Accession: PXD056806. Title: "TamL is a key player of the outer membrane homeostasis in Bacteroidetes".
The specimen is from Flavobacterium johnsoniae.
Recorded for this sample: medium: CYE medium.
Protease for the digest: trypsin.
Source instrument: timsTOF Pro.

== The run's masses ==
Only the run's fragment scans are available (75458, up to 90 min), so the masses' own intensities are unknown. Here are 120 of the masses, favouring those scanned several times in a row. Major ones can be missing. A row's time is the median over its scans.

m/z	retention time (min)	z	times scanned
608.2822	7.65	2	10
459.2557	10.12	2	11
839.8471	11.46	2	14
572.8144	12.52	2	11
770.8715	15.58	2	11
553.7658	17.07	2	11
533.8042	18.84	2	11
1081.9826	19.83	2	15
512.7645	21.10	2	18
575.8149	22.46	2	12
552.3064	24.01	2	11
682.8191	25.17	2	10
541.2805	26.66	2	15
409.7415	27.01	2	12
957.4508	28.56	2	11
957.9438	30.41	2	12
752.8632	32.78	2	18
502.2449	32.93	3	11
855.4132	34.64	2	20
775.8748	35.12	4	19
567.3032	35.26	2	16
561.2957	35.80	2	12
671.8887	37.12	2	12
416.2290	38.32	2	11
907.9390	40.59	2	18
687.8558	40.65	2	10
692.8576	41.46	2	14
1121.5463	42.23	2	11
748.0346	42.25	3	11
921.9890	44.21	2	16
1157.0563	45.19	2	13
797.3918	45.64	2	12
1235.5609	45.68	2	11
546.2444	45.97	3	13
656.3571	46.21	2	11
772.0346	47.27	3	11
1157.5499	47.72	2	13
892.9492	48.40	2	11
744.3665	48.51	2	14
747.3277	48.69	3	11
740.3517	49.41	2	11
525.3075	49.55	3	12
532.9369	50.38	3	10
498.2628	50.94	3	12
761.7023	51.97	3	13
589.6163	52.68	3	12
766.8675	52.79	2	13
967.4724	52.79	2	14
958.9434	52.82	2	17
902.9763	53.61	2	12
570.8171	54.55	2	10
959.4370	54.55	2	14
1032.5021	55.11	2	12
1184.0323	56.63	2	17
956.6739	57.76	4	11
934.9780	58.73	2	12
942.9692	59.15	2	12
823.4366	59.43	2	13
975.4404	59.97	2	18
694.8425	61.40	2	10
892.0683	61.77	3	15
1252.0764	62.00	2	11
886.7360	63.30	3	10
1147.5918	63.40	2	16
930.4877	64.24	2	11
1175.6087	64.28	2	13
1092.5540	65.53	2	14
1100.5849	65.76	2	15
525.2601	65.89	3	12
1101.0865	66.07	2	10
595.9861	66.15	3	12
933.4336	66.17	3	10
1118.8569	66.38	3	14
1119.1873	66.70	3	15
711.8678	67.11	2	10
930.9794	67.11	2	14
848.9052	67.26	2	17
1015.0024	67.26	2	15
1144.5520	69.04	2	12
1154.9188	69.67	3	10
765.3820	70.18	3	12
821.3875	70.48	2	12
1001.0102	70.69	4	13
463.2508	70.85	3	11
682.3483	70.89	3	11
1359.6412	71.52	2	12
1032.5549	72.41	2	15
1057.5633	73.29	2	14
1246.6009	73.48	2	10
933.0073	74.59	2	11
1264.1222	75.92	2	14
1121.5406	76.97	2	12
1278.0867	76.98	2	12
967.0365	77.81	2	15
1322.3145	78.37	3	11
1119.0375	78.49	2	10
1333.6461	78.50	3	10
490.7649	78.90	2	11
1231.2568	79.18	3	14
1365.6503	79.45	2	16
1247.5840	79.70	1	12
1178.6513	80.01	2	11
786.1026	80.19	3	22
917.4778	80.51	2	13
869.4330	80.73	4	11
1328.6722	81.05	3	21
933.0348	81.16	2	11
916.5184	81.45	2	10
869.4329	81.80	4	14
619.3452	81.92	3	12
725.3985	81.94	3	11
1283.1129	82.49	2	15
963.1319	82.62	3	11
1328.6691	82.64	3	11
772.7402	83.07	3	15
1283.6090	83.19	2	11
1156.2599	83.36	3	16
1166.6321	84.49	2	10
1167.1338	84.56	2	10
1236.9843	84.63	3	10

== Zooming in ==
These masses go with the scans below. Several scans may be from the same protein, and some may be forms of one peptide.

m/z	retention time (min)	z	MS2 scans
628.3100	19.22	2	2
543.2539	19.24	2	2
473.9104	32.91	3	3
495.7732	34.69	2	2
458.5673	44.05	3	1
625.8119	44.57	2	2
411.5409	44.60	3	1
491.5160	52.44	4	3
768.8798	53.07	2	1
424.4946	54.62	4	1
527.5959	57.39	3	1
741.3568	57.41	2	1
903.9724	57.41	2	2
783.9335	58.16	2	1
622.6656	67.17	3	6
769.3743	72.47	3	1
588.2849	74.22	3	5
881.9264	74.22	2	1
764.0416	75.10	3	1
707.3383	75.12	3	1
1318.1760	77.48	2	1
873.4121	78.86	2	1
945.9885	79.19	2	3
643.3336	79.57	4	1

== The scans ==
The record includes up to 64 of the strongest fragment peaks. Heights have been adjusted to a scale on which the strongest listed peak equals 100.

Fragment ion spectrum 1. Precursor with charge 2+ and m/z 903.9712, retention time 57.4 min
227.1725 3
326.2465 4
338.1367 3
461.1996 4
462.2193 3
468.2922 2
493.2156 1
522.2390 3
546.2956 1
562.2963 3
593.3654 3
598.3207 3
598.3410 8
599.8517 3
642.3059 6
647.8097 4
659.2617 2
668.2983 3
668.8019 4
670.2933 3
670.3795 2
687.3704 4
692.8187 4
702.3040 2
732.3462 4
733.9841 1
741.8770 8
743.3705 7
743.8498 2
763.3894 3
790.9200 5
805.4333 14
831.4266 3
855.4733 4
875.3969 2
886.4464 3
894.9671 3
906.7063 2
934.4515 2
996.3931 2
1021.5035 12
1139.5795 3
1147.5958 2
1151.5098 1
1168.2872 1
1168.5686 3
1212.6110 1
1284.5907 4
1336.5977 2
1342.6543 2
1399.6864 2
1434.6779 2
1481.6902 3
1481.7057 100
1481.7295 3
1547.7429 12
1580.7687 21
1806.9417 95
Fragment assignments: {"b2+": 227.1725, "b3+": 326.2465, "internal-PTDF": 461.1996, "y4+": 468.2922, "y11++": 642.3059, "y12++": 692.8187, "y13-H2O++": 732.3462, "y7+": 805.4333, "b8-H2O+": 855.4733, "parent-H2O++": 894.9671, "y9+": 1021.5035, "b10+": 1139.5795, "y10+": 1168.5686, "y13+": 1481.7057, "b14+": 1547.7429, "y14+": 1580.7687, "parent+": 1806.9417}
Rank 1: ILVPTDFSEHAEHALK
Confidence in the match: near certain
Protein: UspA domain protein (Fjoh_1627, A5FJF6)

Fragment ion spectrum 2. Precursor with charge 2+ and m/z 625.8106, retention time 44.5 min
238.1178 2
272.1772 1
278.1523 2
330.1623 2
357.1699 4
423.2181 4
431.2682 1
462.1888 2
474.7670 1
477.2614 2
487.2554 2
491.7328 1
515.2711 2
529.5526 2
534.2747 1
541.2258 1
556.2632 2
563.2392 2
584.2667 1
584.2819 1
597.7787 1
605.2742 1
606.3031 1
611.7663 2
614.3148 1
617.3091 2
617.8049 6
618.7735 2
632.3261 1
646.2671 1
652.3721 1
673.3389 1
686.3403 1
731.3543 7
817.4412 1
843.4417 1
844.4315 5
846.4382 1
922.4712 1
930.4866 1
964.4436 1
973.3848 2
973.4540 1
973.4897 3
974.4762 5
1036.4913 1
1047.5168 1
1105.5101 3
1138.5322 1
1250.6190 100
Fragment assignments: {"y2+": 278.1523, "b7-H2O++": 357.1699, "b6+": 584.2819, "parent-NH3++": 617.3091, "b7+": 731.3543, "b8+": 844.4315, "y8+": 922.4712, "b9+": 973.4897, "parent+": 1250.6190}
Rank 1: RGDGPTFLEMK
Confidence in the match: very likely
Protein: Pyruvate dehydrogenase E1 component subunit alpha (pdhA, A0A1M5GET3)

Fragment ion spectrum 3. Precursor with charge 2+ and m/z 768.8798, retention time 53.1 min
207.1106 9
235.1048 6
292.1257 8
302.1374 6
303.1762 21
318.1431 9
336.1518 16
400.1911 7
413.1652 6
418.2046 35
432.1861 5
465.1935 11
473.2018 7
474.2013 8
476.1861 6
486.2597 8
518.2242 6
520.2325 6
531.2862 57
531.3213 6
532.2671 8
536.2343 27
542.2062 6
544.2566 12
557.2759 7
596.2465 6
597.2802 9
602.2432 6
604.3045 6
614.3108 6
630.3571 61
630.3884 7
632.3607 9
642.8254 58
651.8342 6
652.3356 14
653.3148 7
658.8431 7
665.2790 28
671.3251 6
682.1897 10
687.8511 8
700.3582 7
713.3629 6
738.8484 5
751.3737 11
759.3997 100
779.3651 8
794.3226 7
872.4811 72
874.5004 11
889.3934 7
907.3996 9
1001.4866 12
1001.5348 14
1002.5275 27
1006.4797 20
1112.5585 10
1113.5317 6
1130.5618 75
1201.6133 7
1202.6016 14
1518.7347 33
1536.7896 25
Fragment assignments: {"a2+": 207.1106, "b2+": 235.1048, "y2+": 303.1762, "b3-H2O+": 318.1431, "b3+": 336.1518, "y3-H2O+": 400.1911, "y3+": 418.2046, "b5-H2O+": 518.2242, "y4+": 531.2862, "b5+": 536.2343, "y9-NH3++": 557.2759, "y5+": 630.3571, "y11-H2O++": 642.8254, "y11++": 651.8342, "b6+": 665.2790, "y6+": 759.3997, "y7+": 872.4811, "b8-H2O+": 889.3934, "b8+": 907.3996, "y8+": 1001.5348, "b9+": 1006.4797, "y9-H2O+": 1112.5585, "y9-NH3+": 1113.5317, "y9+": 1130.5618, "y10+": 1201.6133}
Rank 1: YATAEEIEVIDQR
Confidence in the match: near certain
Protein: Pyruvate dehydrogenase E1 component subunit alpha (pdhA, A0A1M5GET3)

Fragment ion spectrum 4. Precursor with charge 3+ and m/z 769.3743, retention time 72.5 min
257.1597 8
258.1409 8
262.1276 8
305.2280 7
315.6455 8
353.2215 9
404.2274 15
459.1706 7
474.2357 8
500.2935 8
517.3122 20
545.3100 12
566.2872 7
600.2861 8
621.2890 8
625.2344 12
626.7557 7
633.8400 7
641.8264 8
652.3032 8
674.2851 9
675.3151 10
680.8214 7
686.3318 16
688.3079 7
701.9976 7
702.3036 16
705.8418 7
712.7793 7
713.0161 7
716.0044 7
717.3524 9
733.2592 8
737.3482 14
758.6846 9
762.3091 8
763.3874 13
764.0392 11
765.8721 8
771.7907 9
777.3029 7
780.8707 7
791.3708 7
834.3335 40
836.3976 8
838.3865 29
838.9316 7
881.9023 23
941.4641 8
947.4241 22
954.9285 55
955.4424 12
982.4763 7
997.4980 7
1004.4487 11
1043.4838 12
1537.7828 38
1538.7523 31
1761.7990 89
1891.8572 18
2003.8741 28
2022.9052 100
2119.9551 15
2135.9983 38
Fragment assignments: {"y5++": 315.6455, "a5+": 517.3122, "b5+": 545.3100, "y12++": 680.8214, "y13++": 737.3482, "y6+": 777.3029, "y14++": 780.8707, "y7+": 834.3335, "y8+": 947.4241, "y17++": 954.9285, "y9-NH3+": 1043.4838, "y16+": 1761.7990, "y17-NH3+": 1891.8572, "y18+": 2022.9052, "y19+": 2135.9983}
Rank 1: GIINFSNSINADIIGM[+15.9949]C[+57.0215]THGR
Confidence in the match: near certain
Protein: UspA domain protein (Fjoh_1627, A5FJF6)

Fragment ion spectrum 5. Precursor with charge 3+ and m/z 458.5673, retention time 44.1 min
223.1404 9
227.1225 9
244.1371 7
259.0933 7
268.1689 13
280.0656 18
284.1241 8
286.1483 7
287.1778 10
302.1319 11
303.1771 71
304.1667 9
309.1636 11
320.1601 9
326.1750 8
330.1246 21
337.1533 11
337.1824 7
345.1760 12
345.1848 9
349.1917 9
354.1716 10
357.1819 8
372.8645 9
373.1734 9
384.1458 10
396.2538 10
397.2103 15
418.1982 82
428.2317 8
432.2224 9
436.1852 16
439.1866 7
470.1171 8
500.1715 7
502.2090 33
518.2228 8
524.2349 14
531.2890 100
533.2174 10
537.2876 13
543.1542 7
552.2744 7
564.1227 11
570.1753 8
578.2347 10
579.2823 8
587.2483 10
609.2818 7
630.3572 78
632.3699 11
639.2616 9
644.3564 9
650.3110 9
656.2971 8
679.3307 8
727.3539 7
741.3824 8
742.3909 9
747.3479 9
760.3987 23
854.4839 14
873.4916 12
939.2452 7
Relative to scan 3, the neutral mass is about 163.06 Da lighter. The peaks in common include that scan's y2+, y3+, y4+ and y5+. Moved by the same mass: that scan's b5+ to 373.1734 (b4+ here), b6+ to 502.2090 (b5+ here).
Fragment assignments: {"internal-EE": 259.0933, "internal-TAE-H2O": 284.1241, "y2-NH3+": 286.1483, "internal-TAE": 302.1319, "y2+": 303.1771, "a4+": 345.1760, "b4+": 373.1734, "y3+": 418.1982, "y7-NH3++": 428.2317, "b5+": 502.2090, "y4+": 531.2890, "y5+": 630.3572, "y6-H2O+": 741.3824, "y7-H2O+": 854.4839}
Rank 1: ATAEEIEVIDQR
Confidence in the match: near certain
Protein: Pyruvate dehydrogenase E1 component subunit alpha (pdhA, A0A1M5GET3)

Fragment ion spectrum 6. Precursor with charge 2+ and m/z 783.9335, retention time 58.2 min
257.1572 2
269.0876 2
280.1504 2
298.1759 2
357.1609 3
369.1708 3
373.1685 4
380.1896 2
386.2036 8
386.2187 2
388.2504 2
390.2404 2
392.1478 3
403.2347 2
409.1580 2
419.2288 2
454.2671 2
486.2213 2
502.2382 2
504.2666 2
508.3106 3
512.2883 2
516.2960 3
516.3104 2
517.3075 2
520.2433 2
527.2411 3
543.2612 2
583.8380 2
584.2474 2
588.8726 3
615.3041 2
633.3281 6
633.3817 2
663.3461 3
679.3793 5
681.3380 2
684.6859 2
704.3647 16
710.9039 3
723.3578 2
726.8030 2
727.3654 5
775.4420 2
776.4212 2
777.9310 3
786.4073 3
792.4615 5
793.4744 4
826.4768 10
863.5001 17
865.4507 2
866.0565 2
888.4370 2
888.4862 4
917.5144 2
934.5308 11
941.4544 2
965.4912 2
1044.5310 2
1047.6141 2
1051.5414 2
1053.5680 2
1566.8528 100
Fragment assignments: {"y3-NH3+": 386.2036, "internal-LYI": 390.2404, "b3+": 392.1478, "y3+": 403.2347, "internal-AALY": 419.2288, "b4-H2O+": 502.2382, "y4+": 516.3104, "b4+": 520.2433, "b5-H2O+": 615.3041, "b5+": 633.3281, "y5+": 679.3793, "b6+": 704.3647, "y6-NH3+": 775.4420, "y6+": 792.4615, "y7+": 863.5001, "b8+": 888.4862, "y8-NH3+": 917.5144, "y8+": 934.5308, "y9+": 1047.6141, "b9+": 1051.5414, "parent+": 1566.8528}
Rank 1: FEDKLAALYIQQK
Confidence in the match: near certain
Protein: Pyruvate dehydrogenase E1 component subunit alpha (pdhA, A0A1M5GET3)

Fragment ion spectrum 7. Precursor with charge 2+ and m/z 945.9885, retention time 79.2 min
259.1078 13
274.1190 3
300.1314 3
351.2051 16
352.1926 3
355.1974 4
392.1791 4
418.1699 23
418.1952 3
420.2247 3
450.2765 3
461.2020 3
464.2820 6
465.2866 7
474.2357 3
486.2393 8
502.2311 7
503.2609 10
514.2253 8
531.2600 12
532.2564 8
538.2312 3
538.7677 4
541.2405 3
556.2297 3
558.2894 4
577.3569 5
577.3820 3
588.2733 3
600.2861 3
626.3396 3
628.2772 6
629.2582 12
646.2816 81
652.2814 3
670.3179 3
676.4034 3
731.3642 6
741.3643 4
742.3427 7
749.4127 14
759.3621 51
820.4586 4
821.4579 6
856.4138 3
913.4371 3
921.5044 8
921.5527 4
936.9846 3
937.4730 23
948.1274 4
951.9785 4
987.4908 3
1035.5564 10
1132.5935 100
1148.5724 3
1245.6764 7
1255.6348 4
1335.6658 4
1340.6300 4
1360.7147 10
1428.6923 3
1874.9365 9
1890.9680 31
Fragment assignments: nothing assigned
Rank 1: no reliable match

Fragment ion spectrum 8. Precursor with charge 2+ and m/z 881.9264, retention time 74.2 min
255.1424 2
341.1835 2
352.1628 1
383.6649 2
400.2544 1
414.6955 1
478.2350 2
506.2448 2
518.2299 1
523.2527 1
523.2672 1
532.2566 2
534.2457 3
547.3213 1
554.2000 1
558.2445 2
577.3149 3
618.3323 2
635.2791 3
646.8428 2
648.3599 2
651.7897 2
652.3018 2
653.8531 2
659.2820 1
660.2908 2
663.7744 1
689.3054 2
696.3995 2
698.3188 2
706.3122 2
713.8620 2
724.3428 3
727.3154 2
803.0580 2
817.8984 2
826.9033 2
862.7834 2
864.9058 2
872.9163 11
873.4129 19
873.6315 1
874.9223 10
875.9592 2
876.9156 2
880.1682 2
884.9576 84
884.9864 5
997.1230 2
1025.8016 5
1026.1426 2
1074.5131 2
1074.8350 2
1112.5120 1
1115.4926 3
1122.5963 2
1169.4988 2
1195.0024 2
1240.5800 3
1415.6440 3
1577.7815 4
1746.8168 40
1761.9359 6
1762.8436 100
Fragment assignments: {"b5-NH3+": 506.2448, "b5+": 523.2672, "b10++": 558.2445, "y4+": 577.3149, "b6-NH3+": 635.2791, "y5+": 648.3599, "b6+": 652.3018, "b12++": 659.2820, "b7-NH3+": 706.3122, "y14++": 817.8984, "parent-H2O++": 872.9163, "parent-NH3++": 873.4129, "b10+": 1115.4926, "b11-NH3+": 1169.4988, "y10+": 1240.5800, "y13+": 1577.7815, "parent+": 1762.8436}
Rank 1: QGSLHEAFNMAMLWK
Confidence in the match: near certain
Protein: Pyruvate dehydrogenase E1 component subunit alpha (pdhA, A0A1M5GET3)

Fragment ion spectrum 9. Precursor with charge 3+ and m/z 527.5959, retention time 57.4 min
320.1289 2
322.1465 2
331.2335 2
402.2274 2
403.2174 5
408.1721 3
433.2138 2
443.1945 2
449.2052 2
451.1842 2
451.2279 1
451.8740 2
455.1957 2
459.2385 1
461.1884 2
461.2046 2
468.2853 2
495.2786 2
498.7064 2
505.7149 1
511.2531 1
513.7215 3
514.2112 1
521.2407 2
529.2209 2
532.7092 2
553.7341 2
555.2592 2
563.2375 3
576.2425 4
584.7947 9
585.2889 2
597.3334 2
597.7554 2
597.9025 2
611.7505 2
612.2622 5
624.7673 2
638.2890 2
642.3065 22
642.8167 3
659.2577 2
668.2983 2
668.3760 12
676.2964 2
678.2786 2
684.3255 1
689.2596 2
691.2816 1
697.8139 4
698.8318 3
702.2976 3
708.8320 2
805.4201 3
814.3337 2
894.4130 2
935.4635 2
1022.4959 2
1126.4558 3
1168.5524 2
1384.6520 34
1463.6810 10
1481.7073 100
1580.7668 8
Compared with scan 1, this peptide measures about 226.16 Da lighter. The peaks in common include that scan's y4+, y7+, y10+, y11++ and y13+.
Fragment assignments: {"y3+": 331.2335, "y7++": 403.2174, "internal-TDFS": 451.1842, "internal-EHAL": 451.2279, "internal-PTDF": 461.2046, "y4+": 468.2853, "y9++": 511.2531, "y10++": 584.7947, "y5+": 597.3334, "y11++": 642.3065, "y6+": 668.3760, "y12-NH3++": 684.3255, "b13-H2O++": 708.8320, "y7+": 805.4201, "y10+": 1168.5524, "y12+": 1384.6520, "y13-H2O+": 1463.6810, "y13+": 1481.7073, "parent+": 1580.7668}
Rank 1: VPTDFSEHAEHALK
Confidence in the match: near certain
Protein: UspA domain protein (Fjoh_1627, A5FJF6)

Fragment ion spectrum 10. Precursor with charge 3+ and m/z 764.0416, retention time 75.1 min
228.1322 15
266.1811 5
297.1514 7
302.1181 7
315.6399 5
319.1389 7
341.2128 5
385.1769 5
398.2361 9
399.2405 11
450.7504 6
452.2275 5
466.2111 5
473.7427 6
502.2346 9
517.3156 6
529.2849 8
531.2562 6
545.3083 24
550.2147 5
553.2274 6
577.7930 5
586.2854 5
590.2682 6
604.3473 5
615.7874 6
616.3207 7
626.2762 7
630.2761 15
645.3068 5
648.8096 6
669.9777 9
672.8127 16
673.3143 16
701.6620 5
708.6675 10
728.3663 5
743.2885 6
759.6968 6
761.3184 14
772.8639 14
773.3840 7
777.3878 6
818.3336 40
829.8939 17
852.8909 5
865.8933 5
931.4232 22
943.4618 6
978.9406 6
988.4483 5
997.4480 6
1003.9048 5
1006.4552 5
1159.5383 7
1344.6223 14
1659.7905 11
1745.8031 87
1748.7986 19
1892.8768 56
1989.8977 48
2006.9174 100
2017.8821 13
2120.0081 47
Against scan 4, the neutral mass is about 16.00 Da lighter. The peaks in common include that scan's b5+ and y5++. Shifted by that mass, divided by the ion's charge: scan 4's y6+ to 761.3184, y7+ to 818.3336, y8+ to 931.4232, y12++ to 672.8127, y14++ to 772.8639.
Fragment assignments: {"internal-IN": 228.1322, "b3-H2O+": 266.1811, "y5++": 315.6399, "b4+": 398.2361, "y4-H2O+": 452.2275, "y8++": 466.2111, "a5+": 517.3156, "b5+": 545.3083, "y11++": 615.7874, "y5+": 630.2761, "y12++": 672.8127, "y12++ iso1": 673.3143, "b7-H2O+": 728.3663, "y6+": 761.3184, "y14++": 772.8639, "y7+": 818.3336, "y15++": 829.8939, "y8+": 931.4232, "y10+": 1159.5383, "y12+": 1344.6223, "y16+": 1745.8031, "y17+": 1892.8768, "y18-NH3+": 1989.8977, "y18+": 2006.9174, "y19+": 2120.0081}
Rank 1: GIINFSNSINADIIGMC[+57.0215]THGR
Confidence in the match: near certain
Protein: UspA domain protein (Fjoh_1627, A5FJF6)

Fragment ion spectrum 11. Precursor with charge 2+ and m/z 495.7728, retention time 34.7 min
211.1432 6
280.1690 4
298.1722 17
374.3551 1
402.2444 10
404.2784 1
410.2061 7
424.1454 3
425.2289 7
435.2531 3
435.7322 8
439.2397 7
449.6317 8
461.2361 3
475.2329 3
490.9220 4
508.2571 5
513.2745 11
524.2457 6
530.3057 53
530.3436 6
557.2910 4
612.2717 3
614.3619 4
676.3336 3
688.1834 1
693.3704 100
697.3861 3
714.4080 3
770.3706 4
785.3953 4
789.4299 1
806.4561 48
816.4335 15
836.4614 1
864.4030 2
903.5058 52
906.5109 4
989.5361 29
Fragment assignments: {"internal-PL": 211.1432, "b3-H2O+": 280.1690, "b3+": 298.1722, "y3+": 402.2444, "b4+": 461.2361, "y4-NH3+": 513.2745, "y4+": 530.3057, "y5-NH3+": 676.3336, "y5+": 693.3704, "y6-NH3+": 789.4299, "y6+": 806.4561, "b7+": 816.4335, "y7+": 903.5058}
Rank 1: SPLYQLNR
Confidence in the match: near certain
Protein: SusC-like TonB-dependent receptor (Fjoh_3802, A5FDB2)

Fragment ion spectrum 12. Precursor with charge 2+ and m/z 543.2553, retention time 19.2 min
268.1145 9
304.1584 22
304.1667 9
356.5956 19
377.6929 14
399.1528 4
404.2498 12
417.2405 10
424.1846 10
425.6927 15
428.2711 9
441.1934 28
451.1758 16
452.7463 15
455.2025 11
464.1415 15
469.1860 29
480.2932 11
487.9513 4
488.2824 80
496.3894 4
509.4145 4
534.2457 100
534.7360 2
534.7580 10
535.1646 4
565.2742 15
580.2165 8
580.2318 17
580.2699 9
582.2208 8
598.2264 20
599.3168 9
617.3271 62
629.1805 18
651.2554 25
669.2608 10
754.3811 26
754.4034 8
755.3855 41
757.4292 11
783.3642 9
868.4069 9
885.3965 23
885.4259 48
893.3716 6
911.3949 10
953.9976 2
Fragment assignments: {"y2+": 304.1584, "y6++": 377.6929, "y3+": 417.2405, "b4-H2O+": 451.1758, "b4+": 469.1860, "y4+": 488.2824, "parent-H2O++": 534.2457, "parent-NH3++": 534.7360, "b5-H2O+": 580.2165, "b5+": 598.2264, "y5-H2O+": 599.3168, "y5+": 617.3271, "b6-H2O+": 651.2554, "b6+": 669.2608, "y6+": 754.3811, "y7-NH3+": 868.4069, "y7+": 885.4259, "b8-H2O+": 893.3716, "b8+": 911.3949}
Rank 1: EAMHEAIER
Confidence in the match: near certain
Protein: Pyruvate dehydrogenase E1 component subunit alpha (pdhA, A0A1M5GET3)

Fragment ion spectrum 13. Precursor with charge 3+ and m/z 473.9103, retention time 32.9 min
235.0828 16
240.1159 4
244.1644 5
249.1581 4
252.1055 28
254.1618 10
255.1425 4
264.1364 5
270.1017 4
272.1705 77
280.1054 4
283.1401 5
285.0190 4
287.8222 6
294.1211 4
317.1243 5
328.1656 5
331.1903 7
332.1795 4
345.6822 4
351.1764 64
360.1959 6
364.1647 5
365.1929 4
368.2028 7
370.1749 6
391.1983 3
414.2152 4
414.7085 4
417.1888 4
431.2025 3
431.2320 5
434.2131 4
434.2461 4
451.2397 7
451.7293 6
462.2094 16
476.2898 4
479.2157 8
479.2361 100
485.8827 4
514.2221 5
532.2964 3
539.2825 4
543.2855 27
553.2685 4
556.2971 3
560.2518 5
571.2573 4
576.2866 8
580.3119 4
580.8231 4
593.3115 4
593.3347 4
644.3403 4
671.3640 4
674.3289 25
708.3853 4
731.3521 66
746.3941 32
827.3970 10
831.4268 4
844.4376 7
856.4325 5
Fragment assignments: {"b2-NH3+": 235.0828, "b2+": 252.1055, "y2-H2O+": 254.1618, "y2-NH3+": 255.1425, "y2+": 272.1705, "b3+": 351.1764, "b7-NH3++": 365.1929, "y3-NH3+": 370.1749, "a4+": 451.2397, "b4-NH3+": 462.2094, "b4+": 479.2361, "y5+": 543.2855, "b5+": 576.2866, "y12-H2O++": 644.3403, "b6-H2O+": 671.3640, "y6+": 674.3289, "y7+": 731.3521, "b7+": 746.3941, "y8-NH3+": 827.3970, "y8+": 844.4376}
Rank 1: NHVQPIGMGVDPR
Confidence in the match: near certain
Protein: Pyruvate dehydrogenase E1 component subunit alpha (pdhA, A0A1M5GET3)

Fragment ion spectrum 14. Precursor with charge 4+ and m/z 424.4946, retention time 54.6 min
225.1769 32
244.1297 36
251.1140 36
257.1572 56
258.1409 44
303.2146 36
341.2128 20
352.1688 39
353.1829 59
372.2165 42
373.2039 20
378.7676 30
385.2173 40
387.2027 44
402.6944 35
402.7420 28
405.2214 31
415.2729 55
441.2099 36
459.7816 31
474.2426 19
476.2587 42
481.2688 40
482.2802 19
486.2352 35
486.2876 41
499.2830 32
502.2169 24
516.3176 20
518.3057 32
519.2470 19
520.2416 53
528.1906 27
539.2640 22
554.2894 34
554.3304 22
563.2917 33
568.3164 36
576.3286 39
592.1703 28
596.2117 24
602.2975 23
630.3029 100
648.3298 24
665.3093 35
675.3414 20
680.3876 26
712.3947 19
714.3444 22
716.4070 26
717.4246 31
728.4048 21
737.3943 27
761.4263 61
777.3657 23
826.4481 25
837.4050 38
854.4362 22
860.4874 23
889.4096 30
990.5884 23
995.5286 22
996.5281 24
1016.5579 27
Compared with scan 6, this peptide measures about 128.10 Da heavier. Recurring here: scan 6's y4+. Shifted by that mass: that scan's b3+ to 520.2416 (b4+ here), b4+ to 648.3298 (b5+ here), b5+ to 761.4263 (b6+ here).
Fragment assignments: {"y2-NH3+": 258.1409, "y3-H2O+": 385.2173, "b3-H2O+": 387.2027, "y4-NH3+": 499.2830, "y4+": 516.3176, "b4+": 520.2416, "b5+": 648.3298, "b6+": 761.4263, "b9+": 1016.5579}
Rank 1: KFEDKLAALYIQQK
Confidence in the match: very likely
Protein: Pyruvate dehydrogenase E1 component subunit alpha (pdhA, A0A1M5GET3)

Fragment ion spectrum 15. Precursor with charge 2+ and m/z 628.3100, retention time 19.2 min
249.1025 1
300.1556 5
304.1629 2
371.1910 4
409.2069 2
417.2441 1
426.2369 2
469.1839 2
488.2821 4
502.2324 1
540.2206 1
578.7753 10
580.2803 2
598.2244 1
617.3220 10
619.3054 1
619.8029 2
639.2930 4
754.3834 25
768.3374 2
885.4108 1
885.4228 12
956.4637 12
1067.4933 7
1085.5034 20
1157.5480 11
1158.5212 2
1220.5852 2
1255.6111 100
Relative to scan 12, the neutral mass is about 170.11 Da heavier. Shared peaks include that scan's y2+, y3+, y4+, y5+, y6+ and y7+. Shifted by that mass: that scan's b4+ to 639.2930 (b6+ here), b5+ to 768.3374 (b7+ here).
Fragment assignments: {"b3+": 300.1556, "y2+": 304.1629, "b4+": 371.1910, "y3+": 417.2441, "internal-EAMH": 469.1839, "y4+": 488.2821, "b5+": 502.2324, "y10++": 578.7753, "y5+": 617.3220, "parent-H2O++": 619.3054, "parent-NH3++": 619.8029, "b6+": 639.2930, "y6+": 754.3834, "b7+": 768.3374, "y7+": 885.4228, "y8+": 956.4637, "y9-H2O+": 1067.4933, "y9+": 1085.5034, "parent+": 1255.6111}
Rank 1: VAEAMHEAIER
Confidence in the match: near certain
Protein: Pyruvate dehydrogenase E1 component subunit alpha (pdhA, A0A1M5GET3)

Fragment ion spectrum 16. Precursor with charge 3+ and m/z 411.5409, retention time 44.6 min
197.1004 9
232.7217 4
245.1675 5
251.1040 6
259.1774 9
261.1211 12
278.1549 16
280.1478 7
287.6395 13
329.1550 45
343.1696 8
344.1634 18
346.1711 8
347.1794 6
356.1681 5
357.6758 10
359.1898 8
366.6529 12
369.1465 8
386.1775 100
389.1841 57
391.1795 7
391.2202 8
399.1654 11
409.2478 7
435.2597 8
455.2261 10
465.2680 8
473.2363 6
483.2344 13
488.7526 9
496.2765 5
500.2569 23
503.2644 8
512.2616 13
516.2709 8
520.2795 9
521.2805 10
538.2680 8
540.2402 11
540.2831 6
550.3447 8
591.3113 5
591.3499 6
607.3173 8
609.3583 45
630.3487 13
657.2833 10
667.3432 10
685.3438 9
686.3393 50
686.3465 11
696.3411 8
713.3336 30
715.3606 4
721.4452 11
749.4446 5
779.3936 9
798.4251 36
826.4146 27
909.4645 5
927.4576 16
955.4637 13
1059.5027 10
Against scan 2, this peptide measures about 18.01 Da lighter. The peaks in common include that scan's y2+. Shifted by that mass: scan 2's b7+ to 713.3336, b8+ to 826.4146, b9+ to 955.4637.
Fragment assignments: {"b2-NH3+": 197.1004, "y2+": 278.1549, "b3+": 329.1550, "b4-NH3+": 369.1465, "b4+": 386.1775, "y3-H2O+": 389.1841, "internal-T[-18.0106]FLE": 473.2363, "b5+": 483.2344, "y4+": 520.2795, "y5+": 667.3432, "a7+": 685.3438, "b7+": 713.3336, "a8+": 798.4251, "b8+": 826.4146, "b9+": 955.4637, "y10-NH3+": 1059.5027}
Rank 1: RGDGPT[-18.0106]FLEMK
Confidence in the match: very likely
Protein: Pyruvate dehydrogenase E1 component subunit alpha (pdhA, A0A1M5GET3)

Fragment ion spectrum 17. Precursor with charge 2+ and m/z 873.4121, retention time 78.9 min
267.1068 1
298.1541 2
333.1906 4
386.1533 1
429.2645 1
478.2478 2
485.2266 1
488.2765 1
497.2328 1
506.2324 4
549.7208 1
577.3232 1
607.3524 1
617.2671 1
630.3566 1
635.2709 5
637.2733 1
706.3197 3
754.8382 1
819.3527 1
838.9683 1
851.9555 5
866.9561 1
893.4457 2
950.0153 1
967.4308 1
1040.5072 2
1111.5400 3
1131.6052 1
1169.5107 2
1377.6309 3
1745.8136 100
Compared with scan 8, this peptide measures about 17.03 Da lighter. Recurring here: that scan's y4+. Shifted by that mass: scan 8's b5+ to 506.2324, b6+ to 635.2709.
Fragment assignments: {"y2+": 333.1906, "b5+": 506.2324, "y4+": 577.3232, "b6-H2O+": 617.2671, "b6+": 635.2709, "b7+": 706.3197, "y7+": 893.4457, "b9+": 967.4308, "y8+": 1040.5072, "y9+": 1111.5400, "b11+": 1169.5107, "y11+": 1377.6309, "parent+": 1745.8136}
Rank 1: [-17.0265]-QGSLHEAFNMAMLWK
Confidence in the match: near certain
Protein: Pyruvate dehydrogenase E1 component subunit alpha (pdhA, A0A1M5GET3)

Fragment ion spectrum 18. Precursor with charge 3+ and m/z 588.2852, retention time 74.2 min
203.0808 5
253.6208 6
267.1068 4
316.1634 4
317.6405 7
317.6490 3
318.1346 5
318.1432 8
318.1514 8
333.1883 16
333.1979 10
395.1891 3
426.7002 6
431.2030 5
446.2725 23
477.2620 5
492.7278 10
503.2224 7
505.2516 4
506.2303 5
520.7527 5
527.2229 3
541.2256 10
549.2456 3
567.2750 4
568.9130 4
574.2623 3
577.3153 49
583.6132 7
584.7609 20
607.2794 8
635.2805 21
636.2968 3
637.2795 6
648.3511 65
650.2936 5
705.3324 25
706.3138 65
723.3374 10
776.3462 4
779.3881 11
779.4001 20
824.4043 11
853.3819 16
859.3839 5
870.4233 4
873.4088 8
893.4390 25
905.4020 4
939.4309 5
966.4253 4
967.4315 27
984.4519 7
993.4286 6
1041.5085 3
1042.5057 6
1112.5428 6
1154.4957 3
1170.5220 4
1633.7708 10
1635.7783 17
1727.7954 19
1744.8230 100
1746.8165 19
Compared with scan 17, the neutral mass is about 17.02 Da heavier. Shared peaks include scan 17's y2+, y4+ and y7+. Moved by the same mass: that scan's b7+ to 723.3374, b9+ to 984.4519.
Fragment assignments: {"b5-NH3++": 253.6208, "internal-HE": 267.1068, "y2-NH3+": 316.1634, "b6-H2O++": 317.6490, "b6-NH3++": 318.1432, "y2+": 333.1883, "b8-H2O++": 426.7002, "y3+": 446.2725, "b9++": 492.7278, "b5-H2O+": 505.2516, "b5-NH3+": 506.2303, "y8++": 520.7527, "b10-H2O++": 549.2456, "y4+": 577.3153, "b11-H2O++": 584.7609, "b6-NH3+": 635.2805, "y5+": 648.3511, "b12-H2O++": 650.2936, "b7-H2O+": 705.3324, "b7-NH3+": 706.3138, "b7+": 723.3374, "y6+": 779.4001, "b8-NH3+": 853.3819, "b8+": 870.4233, "y7+": 893.4390, "b9-H2O+": 966.4253, "b9-NH3+": 967.4315, "b9+": 984.4519}
Rank 1: QGSLHEAFNMAMLWK
Confidence in the match: near certain
Protein: Pyruvate dehydrogenase E1 component subunit alpha (pdhA, A0A1M5GET3)

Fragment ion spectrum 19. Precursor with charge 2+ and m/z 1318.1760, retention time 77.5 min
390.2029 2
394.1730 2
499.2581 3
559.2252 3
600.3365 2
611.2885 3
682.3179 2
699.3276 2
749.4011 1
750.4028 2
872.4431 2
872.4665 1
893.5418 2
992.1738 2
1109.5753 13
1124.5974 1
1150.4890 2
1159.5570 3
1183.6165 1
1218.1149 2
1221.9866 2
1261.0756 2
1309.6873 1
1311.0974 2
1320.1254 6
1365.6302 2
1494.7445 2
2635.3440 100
Fragment assignments: {"y3+": 390.2029, "b7-NH3+": 682.3179, "b7+": 699.3276, "y10+": 1109.5753, "b11+": 1124.5974, "y23++": 1218.1149, "y14-NH3+": 1494.7445, "parent+": 2635.3440}
Rank 1: SITNPDALVNVGTLMPTYTGSLSQR
Confidence in the match: toss-up
Protein: SusC-like TonB-dependent receptor (Fjoh_3802, A5FDB2), if the peptide is right

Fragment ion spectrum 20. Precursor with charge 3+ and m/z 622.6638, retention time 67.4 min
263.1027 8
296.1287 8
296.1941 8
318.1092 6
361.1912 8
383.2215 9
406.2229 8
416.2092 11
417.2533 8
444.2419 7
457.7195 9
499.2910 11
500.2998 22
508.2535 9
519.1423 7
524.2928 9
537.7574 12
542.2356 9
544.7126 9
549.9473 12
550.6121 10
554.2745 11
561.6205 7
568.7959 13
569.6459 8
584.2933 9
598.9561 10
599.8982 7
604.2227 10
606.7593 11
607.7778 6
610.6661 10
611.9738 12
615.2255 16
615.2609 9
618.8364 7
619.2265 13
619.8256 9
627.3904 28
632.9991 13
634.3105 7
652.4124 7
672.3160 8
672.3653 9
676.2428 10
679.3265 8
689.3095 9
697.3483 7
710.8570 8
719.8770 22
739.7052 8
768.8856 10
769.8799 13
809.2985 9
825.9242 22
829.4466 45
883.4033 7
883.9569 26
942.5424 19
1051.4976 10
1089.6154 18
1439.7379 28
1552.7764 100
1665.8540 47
Fragment assignments: {"b3-H2O+": 296.1941, "y7-H2O++": 406.2229, "internal-ISDK": 444.2419, "y4+": 499.2910, "y10++": 618.8364, "y5+": 627.3904, "y12-H2O++": 710.8570, "y12++": 719.8770, "y7+": 829.4466, "y15++": 883.9569, "y8+": 942.5424, "y9+": 1089.6154, "y13+": 1552.7764, "y14+": 1665.8540}
Rank 1: VTINSDFFISDKPNLR
Confidence in the match: near certain
Protein: SusC-like TonB-dependent receptor (Fjoh_3802, A5FDB2)

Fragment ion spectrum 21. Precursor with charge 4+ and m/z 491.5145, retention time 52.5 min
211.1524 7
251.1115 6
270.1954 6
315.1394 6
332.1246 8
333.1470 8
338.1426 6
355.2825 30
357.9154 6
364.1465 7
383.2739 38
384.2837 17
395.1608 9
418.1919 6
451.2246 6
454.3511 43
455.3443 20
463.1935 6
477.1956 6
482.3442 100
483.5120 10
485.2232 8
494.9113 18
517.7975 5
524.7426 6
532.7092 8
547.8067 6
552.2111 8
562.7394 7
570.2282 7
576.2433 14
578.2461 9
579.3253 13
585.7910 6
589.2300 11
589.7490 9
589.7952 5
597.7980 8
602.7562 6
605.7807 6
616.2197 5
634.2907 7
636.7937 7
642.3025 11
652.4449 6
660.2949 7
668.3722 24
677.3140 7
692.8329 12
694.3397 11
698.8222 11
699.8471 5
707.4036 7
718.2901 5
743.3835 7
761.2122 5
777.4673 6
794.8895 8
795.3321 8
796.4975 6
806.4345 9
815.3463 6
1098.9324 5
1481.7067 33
Against scan 1, the neutral mass is about 156.10 Da heavier. Recurring here: scan 1's y11++, y12++ and y13+. Shifted by that mass: that scan's b2+ to 383.2739 (b3+ here), b3+ to 482.3442 (b4+ here).
Fragment assignments: {"b2+": 270.1954, "a3+": 355.2825, "b3+": 383.2739, "a4+": 454.3511, "b4+": 482.3442, "y5-H2O+": 579.3253, "y11++": 642.3025, "y6+": 668.3722, "y12++": 692.8329, "b7-H2O+": 777.4673, "y13+": 1481.7067}
Rank 1: RILVPTDFSEHAEHALK
Confidence in the match: very likely
Protein: UspA domain protein (Fjoh_1627, A5FJF6)

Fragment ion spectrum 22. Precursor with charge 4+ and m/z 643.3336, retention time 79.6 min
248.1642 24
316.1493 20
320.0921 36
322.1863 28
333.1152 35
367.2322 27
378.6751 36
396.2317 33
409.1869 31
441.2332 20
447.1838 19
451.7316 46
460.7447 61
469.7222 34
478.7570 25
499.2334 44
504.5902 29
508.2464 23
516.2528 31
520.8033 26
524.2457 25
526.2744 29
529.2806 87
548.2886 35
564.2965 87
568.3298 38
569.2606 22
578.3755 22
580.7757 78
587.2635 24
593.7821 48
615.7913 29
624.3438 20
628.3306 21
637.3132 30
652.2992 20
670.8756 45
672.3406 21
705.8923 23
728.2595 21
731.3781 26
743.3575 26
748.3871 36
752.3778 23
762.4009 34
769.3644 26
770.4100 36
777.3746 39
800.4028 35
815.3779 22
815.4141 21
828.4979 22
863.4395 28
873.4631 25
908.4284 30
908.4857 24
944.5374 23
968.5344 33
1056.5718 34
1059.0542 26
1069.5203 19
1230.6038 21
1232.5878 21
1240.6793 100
Fragment assignments: {"y2+": 248.1642, "internal-ALH": 322.1863, "b8++": 451.7316, "b9++": 516.2528, "y11++": 564.2965, "b5+": 568.3298, "b10++": 580.7757, "y14++": 705.8923, "b6+": 731.3781, "y15++": 770.4100, "y7+": 815.4141, "y17++": 863.4395, "y12+": 1240.6793}
Rank 1: GFLHLYNGQ[+0.9840]EAVLAGALHAMDLTK
Confidence in the match: toss-up
Other contenders: GFLHLYN[+0.9840]GQEAVLAGALHAMDLTK - long shot; GFLHLYNGQEAVLAGALHAMDLTK with an M+1 precursor - long shot
Protein: Pyruvate dehydrogenase E1 component subunit alpha (pdhA, A0A1M5GET3)

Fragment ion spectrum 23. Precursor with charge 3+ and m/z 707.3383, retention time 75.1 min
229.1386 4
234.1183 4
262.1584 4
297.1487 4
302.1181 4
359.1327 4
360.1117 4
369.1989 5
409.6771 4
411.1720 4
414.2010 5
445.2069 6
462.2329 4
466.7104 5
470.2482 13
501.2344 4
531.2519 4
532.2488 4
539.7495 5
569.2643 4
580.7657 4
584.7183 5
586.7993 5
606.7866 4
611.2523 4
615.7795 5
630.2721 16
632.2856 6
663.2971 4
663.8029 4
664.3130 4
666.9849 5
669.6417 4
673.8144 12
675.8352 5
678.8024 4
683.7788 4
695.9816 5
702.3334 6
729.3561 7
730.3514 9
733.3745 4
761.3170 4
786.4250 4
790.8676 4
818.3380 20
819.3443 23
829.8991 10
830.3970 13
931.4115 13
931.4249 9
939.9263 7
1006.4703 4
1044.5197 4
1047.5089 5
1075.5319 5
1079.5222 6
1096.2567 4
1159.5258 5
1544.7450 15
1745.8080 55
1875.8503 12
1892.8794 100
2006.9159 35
Compared with scan 10, the neutral mass is about 170.11 Da lighter. The peaks in common include that scan's y7+, y8+, y10+, y11++, y15++, y16+, y17+ and y18+.
Fragment assignments: {"y3+": 369.1989, "y7++": 409.6771, "internal-INAD": 414.2010, "b4-NH3+": 445.2069, "b4+": 462.2329, "y4+": 470.2482, "y11-H2O++": 606.7866, "y11++": 615.7795, "y5+": 630.2721, "b6+": 663.2971, "y12-H2O++": 663.8029, "y18+++": 669.6417, "y13++": 729.3561, "y6+": 761.3170, "y7+": 818.3380, "y15++": 829.8991, "y15++ iso1": 830.3970, "y8+": 931.4249, "y9+": 1044.5197, "y10+": 1159.5258, "y14+": 1544.7450, "y16+": 1745.8080, "y17-NH3+": 1875.8503, "y17+": 1892.8794, "y18+": 2006.9159}
Rank 1: INFSNSINADIIGMC[+57.0215]THGR
Confidence in the match: near certain
Protein: UspA domain protein (Fjoh_1627, A5FJF6)

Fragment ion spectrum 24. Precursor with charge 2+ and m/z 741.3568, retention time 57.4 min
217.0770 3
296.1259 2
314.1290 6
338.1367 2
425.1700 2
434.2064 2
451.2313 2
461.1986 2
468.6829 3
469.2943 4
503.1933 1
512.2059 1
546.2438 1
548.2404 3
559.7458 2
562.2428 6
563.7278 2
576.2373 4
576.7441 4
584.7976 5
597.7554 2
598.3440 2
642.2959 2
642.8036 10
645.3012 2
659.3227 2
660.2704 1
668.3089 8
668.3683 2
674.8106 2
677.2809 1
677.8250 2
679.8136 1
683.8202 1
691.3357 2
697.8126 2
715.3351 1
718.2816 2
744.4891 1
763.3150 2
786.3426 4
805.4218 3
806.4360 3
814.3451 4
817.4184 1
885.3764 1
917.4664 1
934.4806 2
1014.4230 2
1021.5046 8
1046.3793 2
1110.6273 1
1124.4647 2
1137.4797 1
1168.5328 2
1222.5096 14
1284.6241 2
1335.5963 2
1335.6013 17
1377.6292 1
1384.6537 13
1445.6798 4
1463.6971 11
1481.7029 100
Compared with scan 9, this peptide measures about 99.07 Da lighter. The peaks in common include scan 9's y6+, y7+, y10++, y11++ and y12+.
Fragment assignments: {"b3-H2O+": 296.1259, "b3+": 314.1290, "internal-EHAL": 451.2313, "b4+": 461.1986, "b5+": 548.2404, "b10++": 576.2373, "b10++ iso1": 576.7441, "y10++": 584.7976, "y11++": 642.2959, "b12++": 668.3089, "y6+": 668.3683, "b6+": 677.2809, "y12-H2O++": 683.8202, "a7+": 786.3426, "y7+": 805.4218, "b7+": 814.3451, "b8+": 885.3764, "y8+": 934.4806, "b9+": 1014.4230, "y9+": 1021.5046, "b11+": 1222.5096, "b12+": 1335.5963, "y12+": 1384.6537, "parent+": 1481.7029}
Rank 1: PTDFSEHAEHALK
Confidence in the match: near certain
Protein: UspA domain protein (Fjoh_1627, A5FJF6)

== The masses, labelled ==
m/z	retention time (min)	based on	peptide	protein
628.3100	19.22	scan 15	VAEAMHEAIER	pdhA
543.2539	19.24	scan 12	EAMHEAIER	pdhA
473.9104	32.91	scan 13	NHVQPIGMGVDPR	pdhA
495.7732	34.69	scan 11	SPLYQLNR	SusC-like TonB-dependent receptor (A5FDB2)
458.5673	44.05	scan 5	ATAEEIEVIDQR	pdhA
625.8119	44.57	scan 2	RGDGPTFLEMK	pdhA
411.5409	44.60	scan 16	RGDGPT[-18.0106]FLEMK	pdhA
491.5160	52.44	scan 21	RILVPTDFSEHAEHALK	UspA domain protein (A5FJF6)
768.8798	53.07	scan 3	YATAEEIEVIDQR	pdhA
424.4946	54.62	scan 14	KFEDKLAALYIQQK	pdhA
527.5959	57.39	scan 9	VPTDFSEHAEHALK	UspA domain protein (A5FJF6)
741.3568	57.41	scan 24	PTDFSEHAEHALK	UspA domain protein (A5FJF6)
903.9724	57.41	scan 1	ILVPTDFSEHAEHALK	UspA domain protein (A5FJF6)
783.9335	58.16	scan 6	FEDKLAALYIQQK	pdhA
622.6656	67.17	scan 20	VTINSDFFISDKPNLR	SusC-like TonB-dependent receptor (A5FDB2)
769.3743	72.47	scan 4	GIINFSNSINADIIGM[+15.9949]C[+57.0215]THGR	UspA domain protein (A5FJF6)
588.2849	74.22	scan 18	QGSLHEAFNMAMLWK	pdhA
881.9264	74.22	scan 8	QGSLHEAFNMAMLWK	pdhA
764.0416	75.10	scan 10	GIINFSNSINADIIGMC[+57.0215]THGR	UspA domain protein (A5FJF6)
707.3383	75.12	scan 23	INFSNSINADIIGMC[+57.0215]THGR	UspA domain protein (A5FJF6)
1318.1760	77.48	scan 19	SITNPDALVNVGTLMPTYTGSLSQR (uncertain)	SusC-like TonB-dependent receptor (A5FDB2), if the peptide is right
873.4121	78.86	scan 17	[-17.0265]-QGSLHEAFNMAMLWK	pdhA
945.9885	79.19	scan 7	unknown	-
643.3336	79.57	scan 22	GFLHLYNGQ[+0.9840]EAVLAGALHAMDLTK (modification uncertain)	pdhA

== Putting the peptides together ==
- Scans 1, 4, 9, 10, 21, 23 and 24: 6 peptides of UspA domain protein (Fjoh_1627, A5FJF6). These scans cover residues 3-19 and 226-246 of its 274 residues.
- Scans 2, 3, 5, 6, 8, 12, 13, 14, 15, 16, 17, 18 and 22: 10 peptides of Pyruvate dehydrogenase E1 component subunit alpha (pdhA, A0A1M5GET3). These scans cover residues 21-34, 37-60, 69-81, 152-166, 215-225, 228-238 and 280-292 of its 332 residues.
- Scans 11 and 20: 2 peptides of SusC-like TonB-dependent receptor (Fjoh_3802, A5FDB2). These scans cover residues 343-358 and 405-412 of its 1211 residues. Scan 19 may belong here too.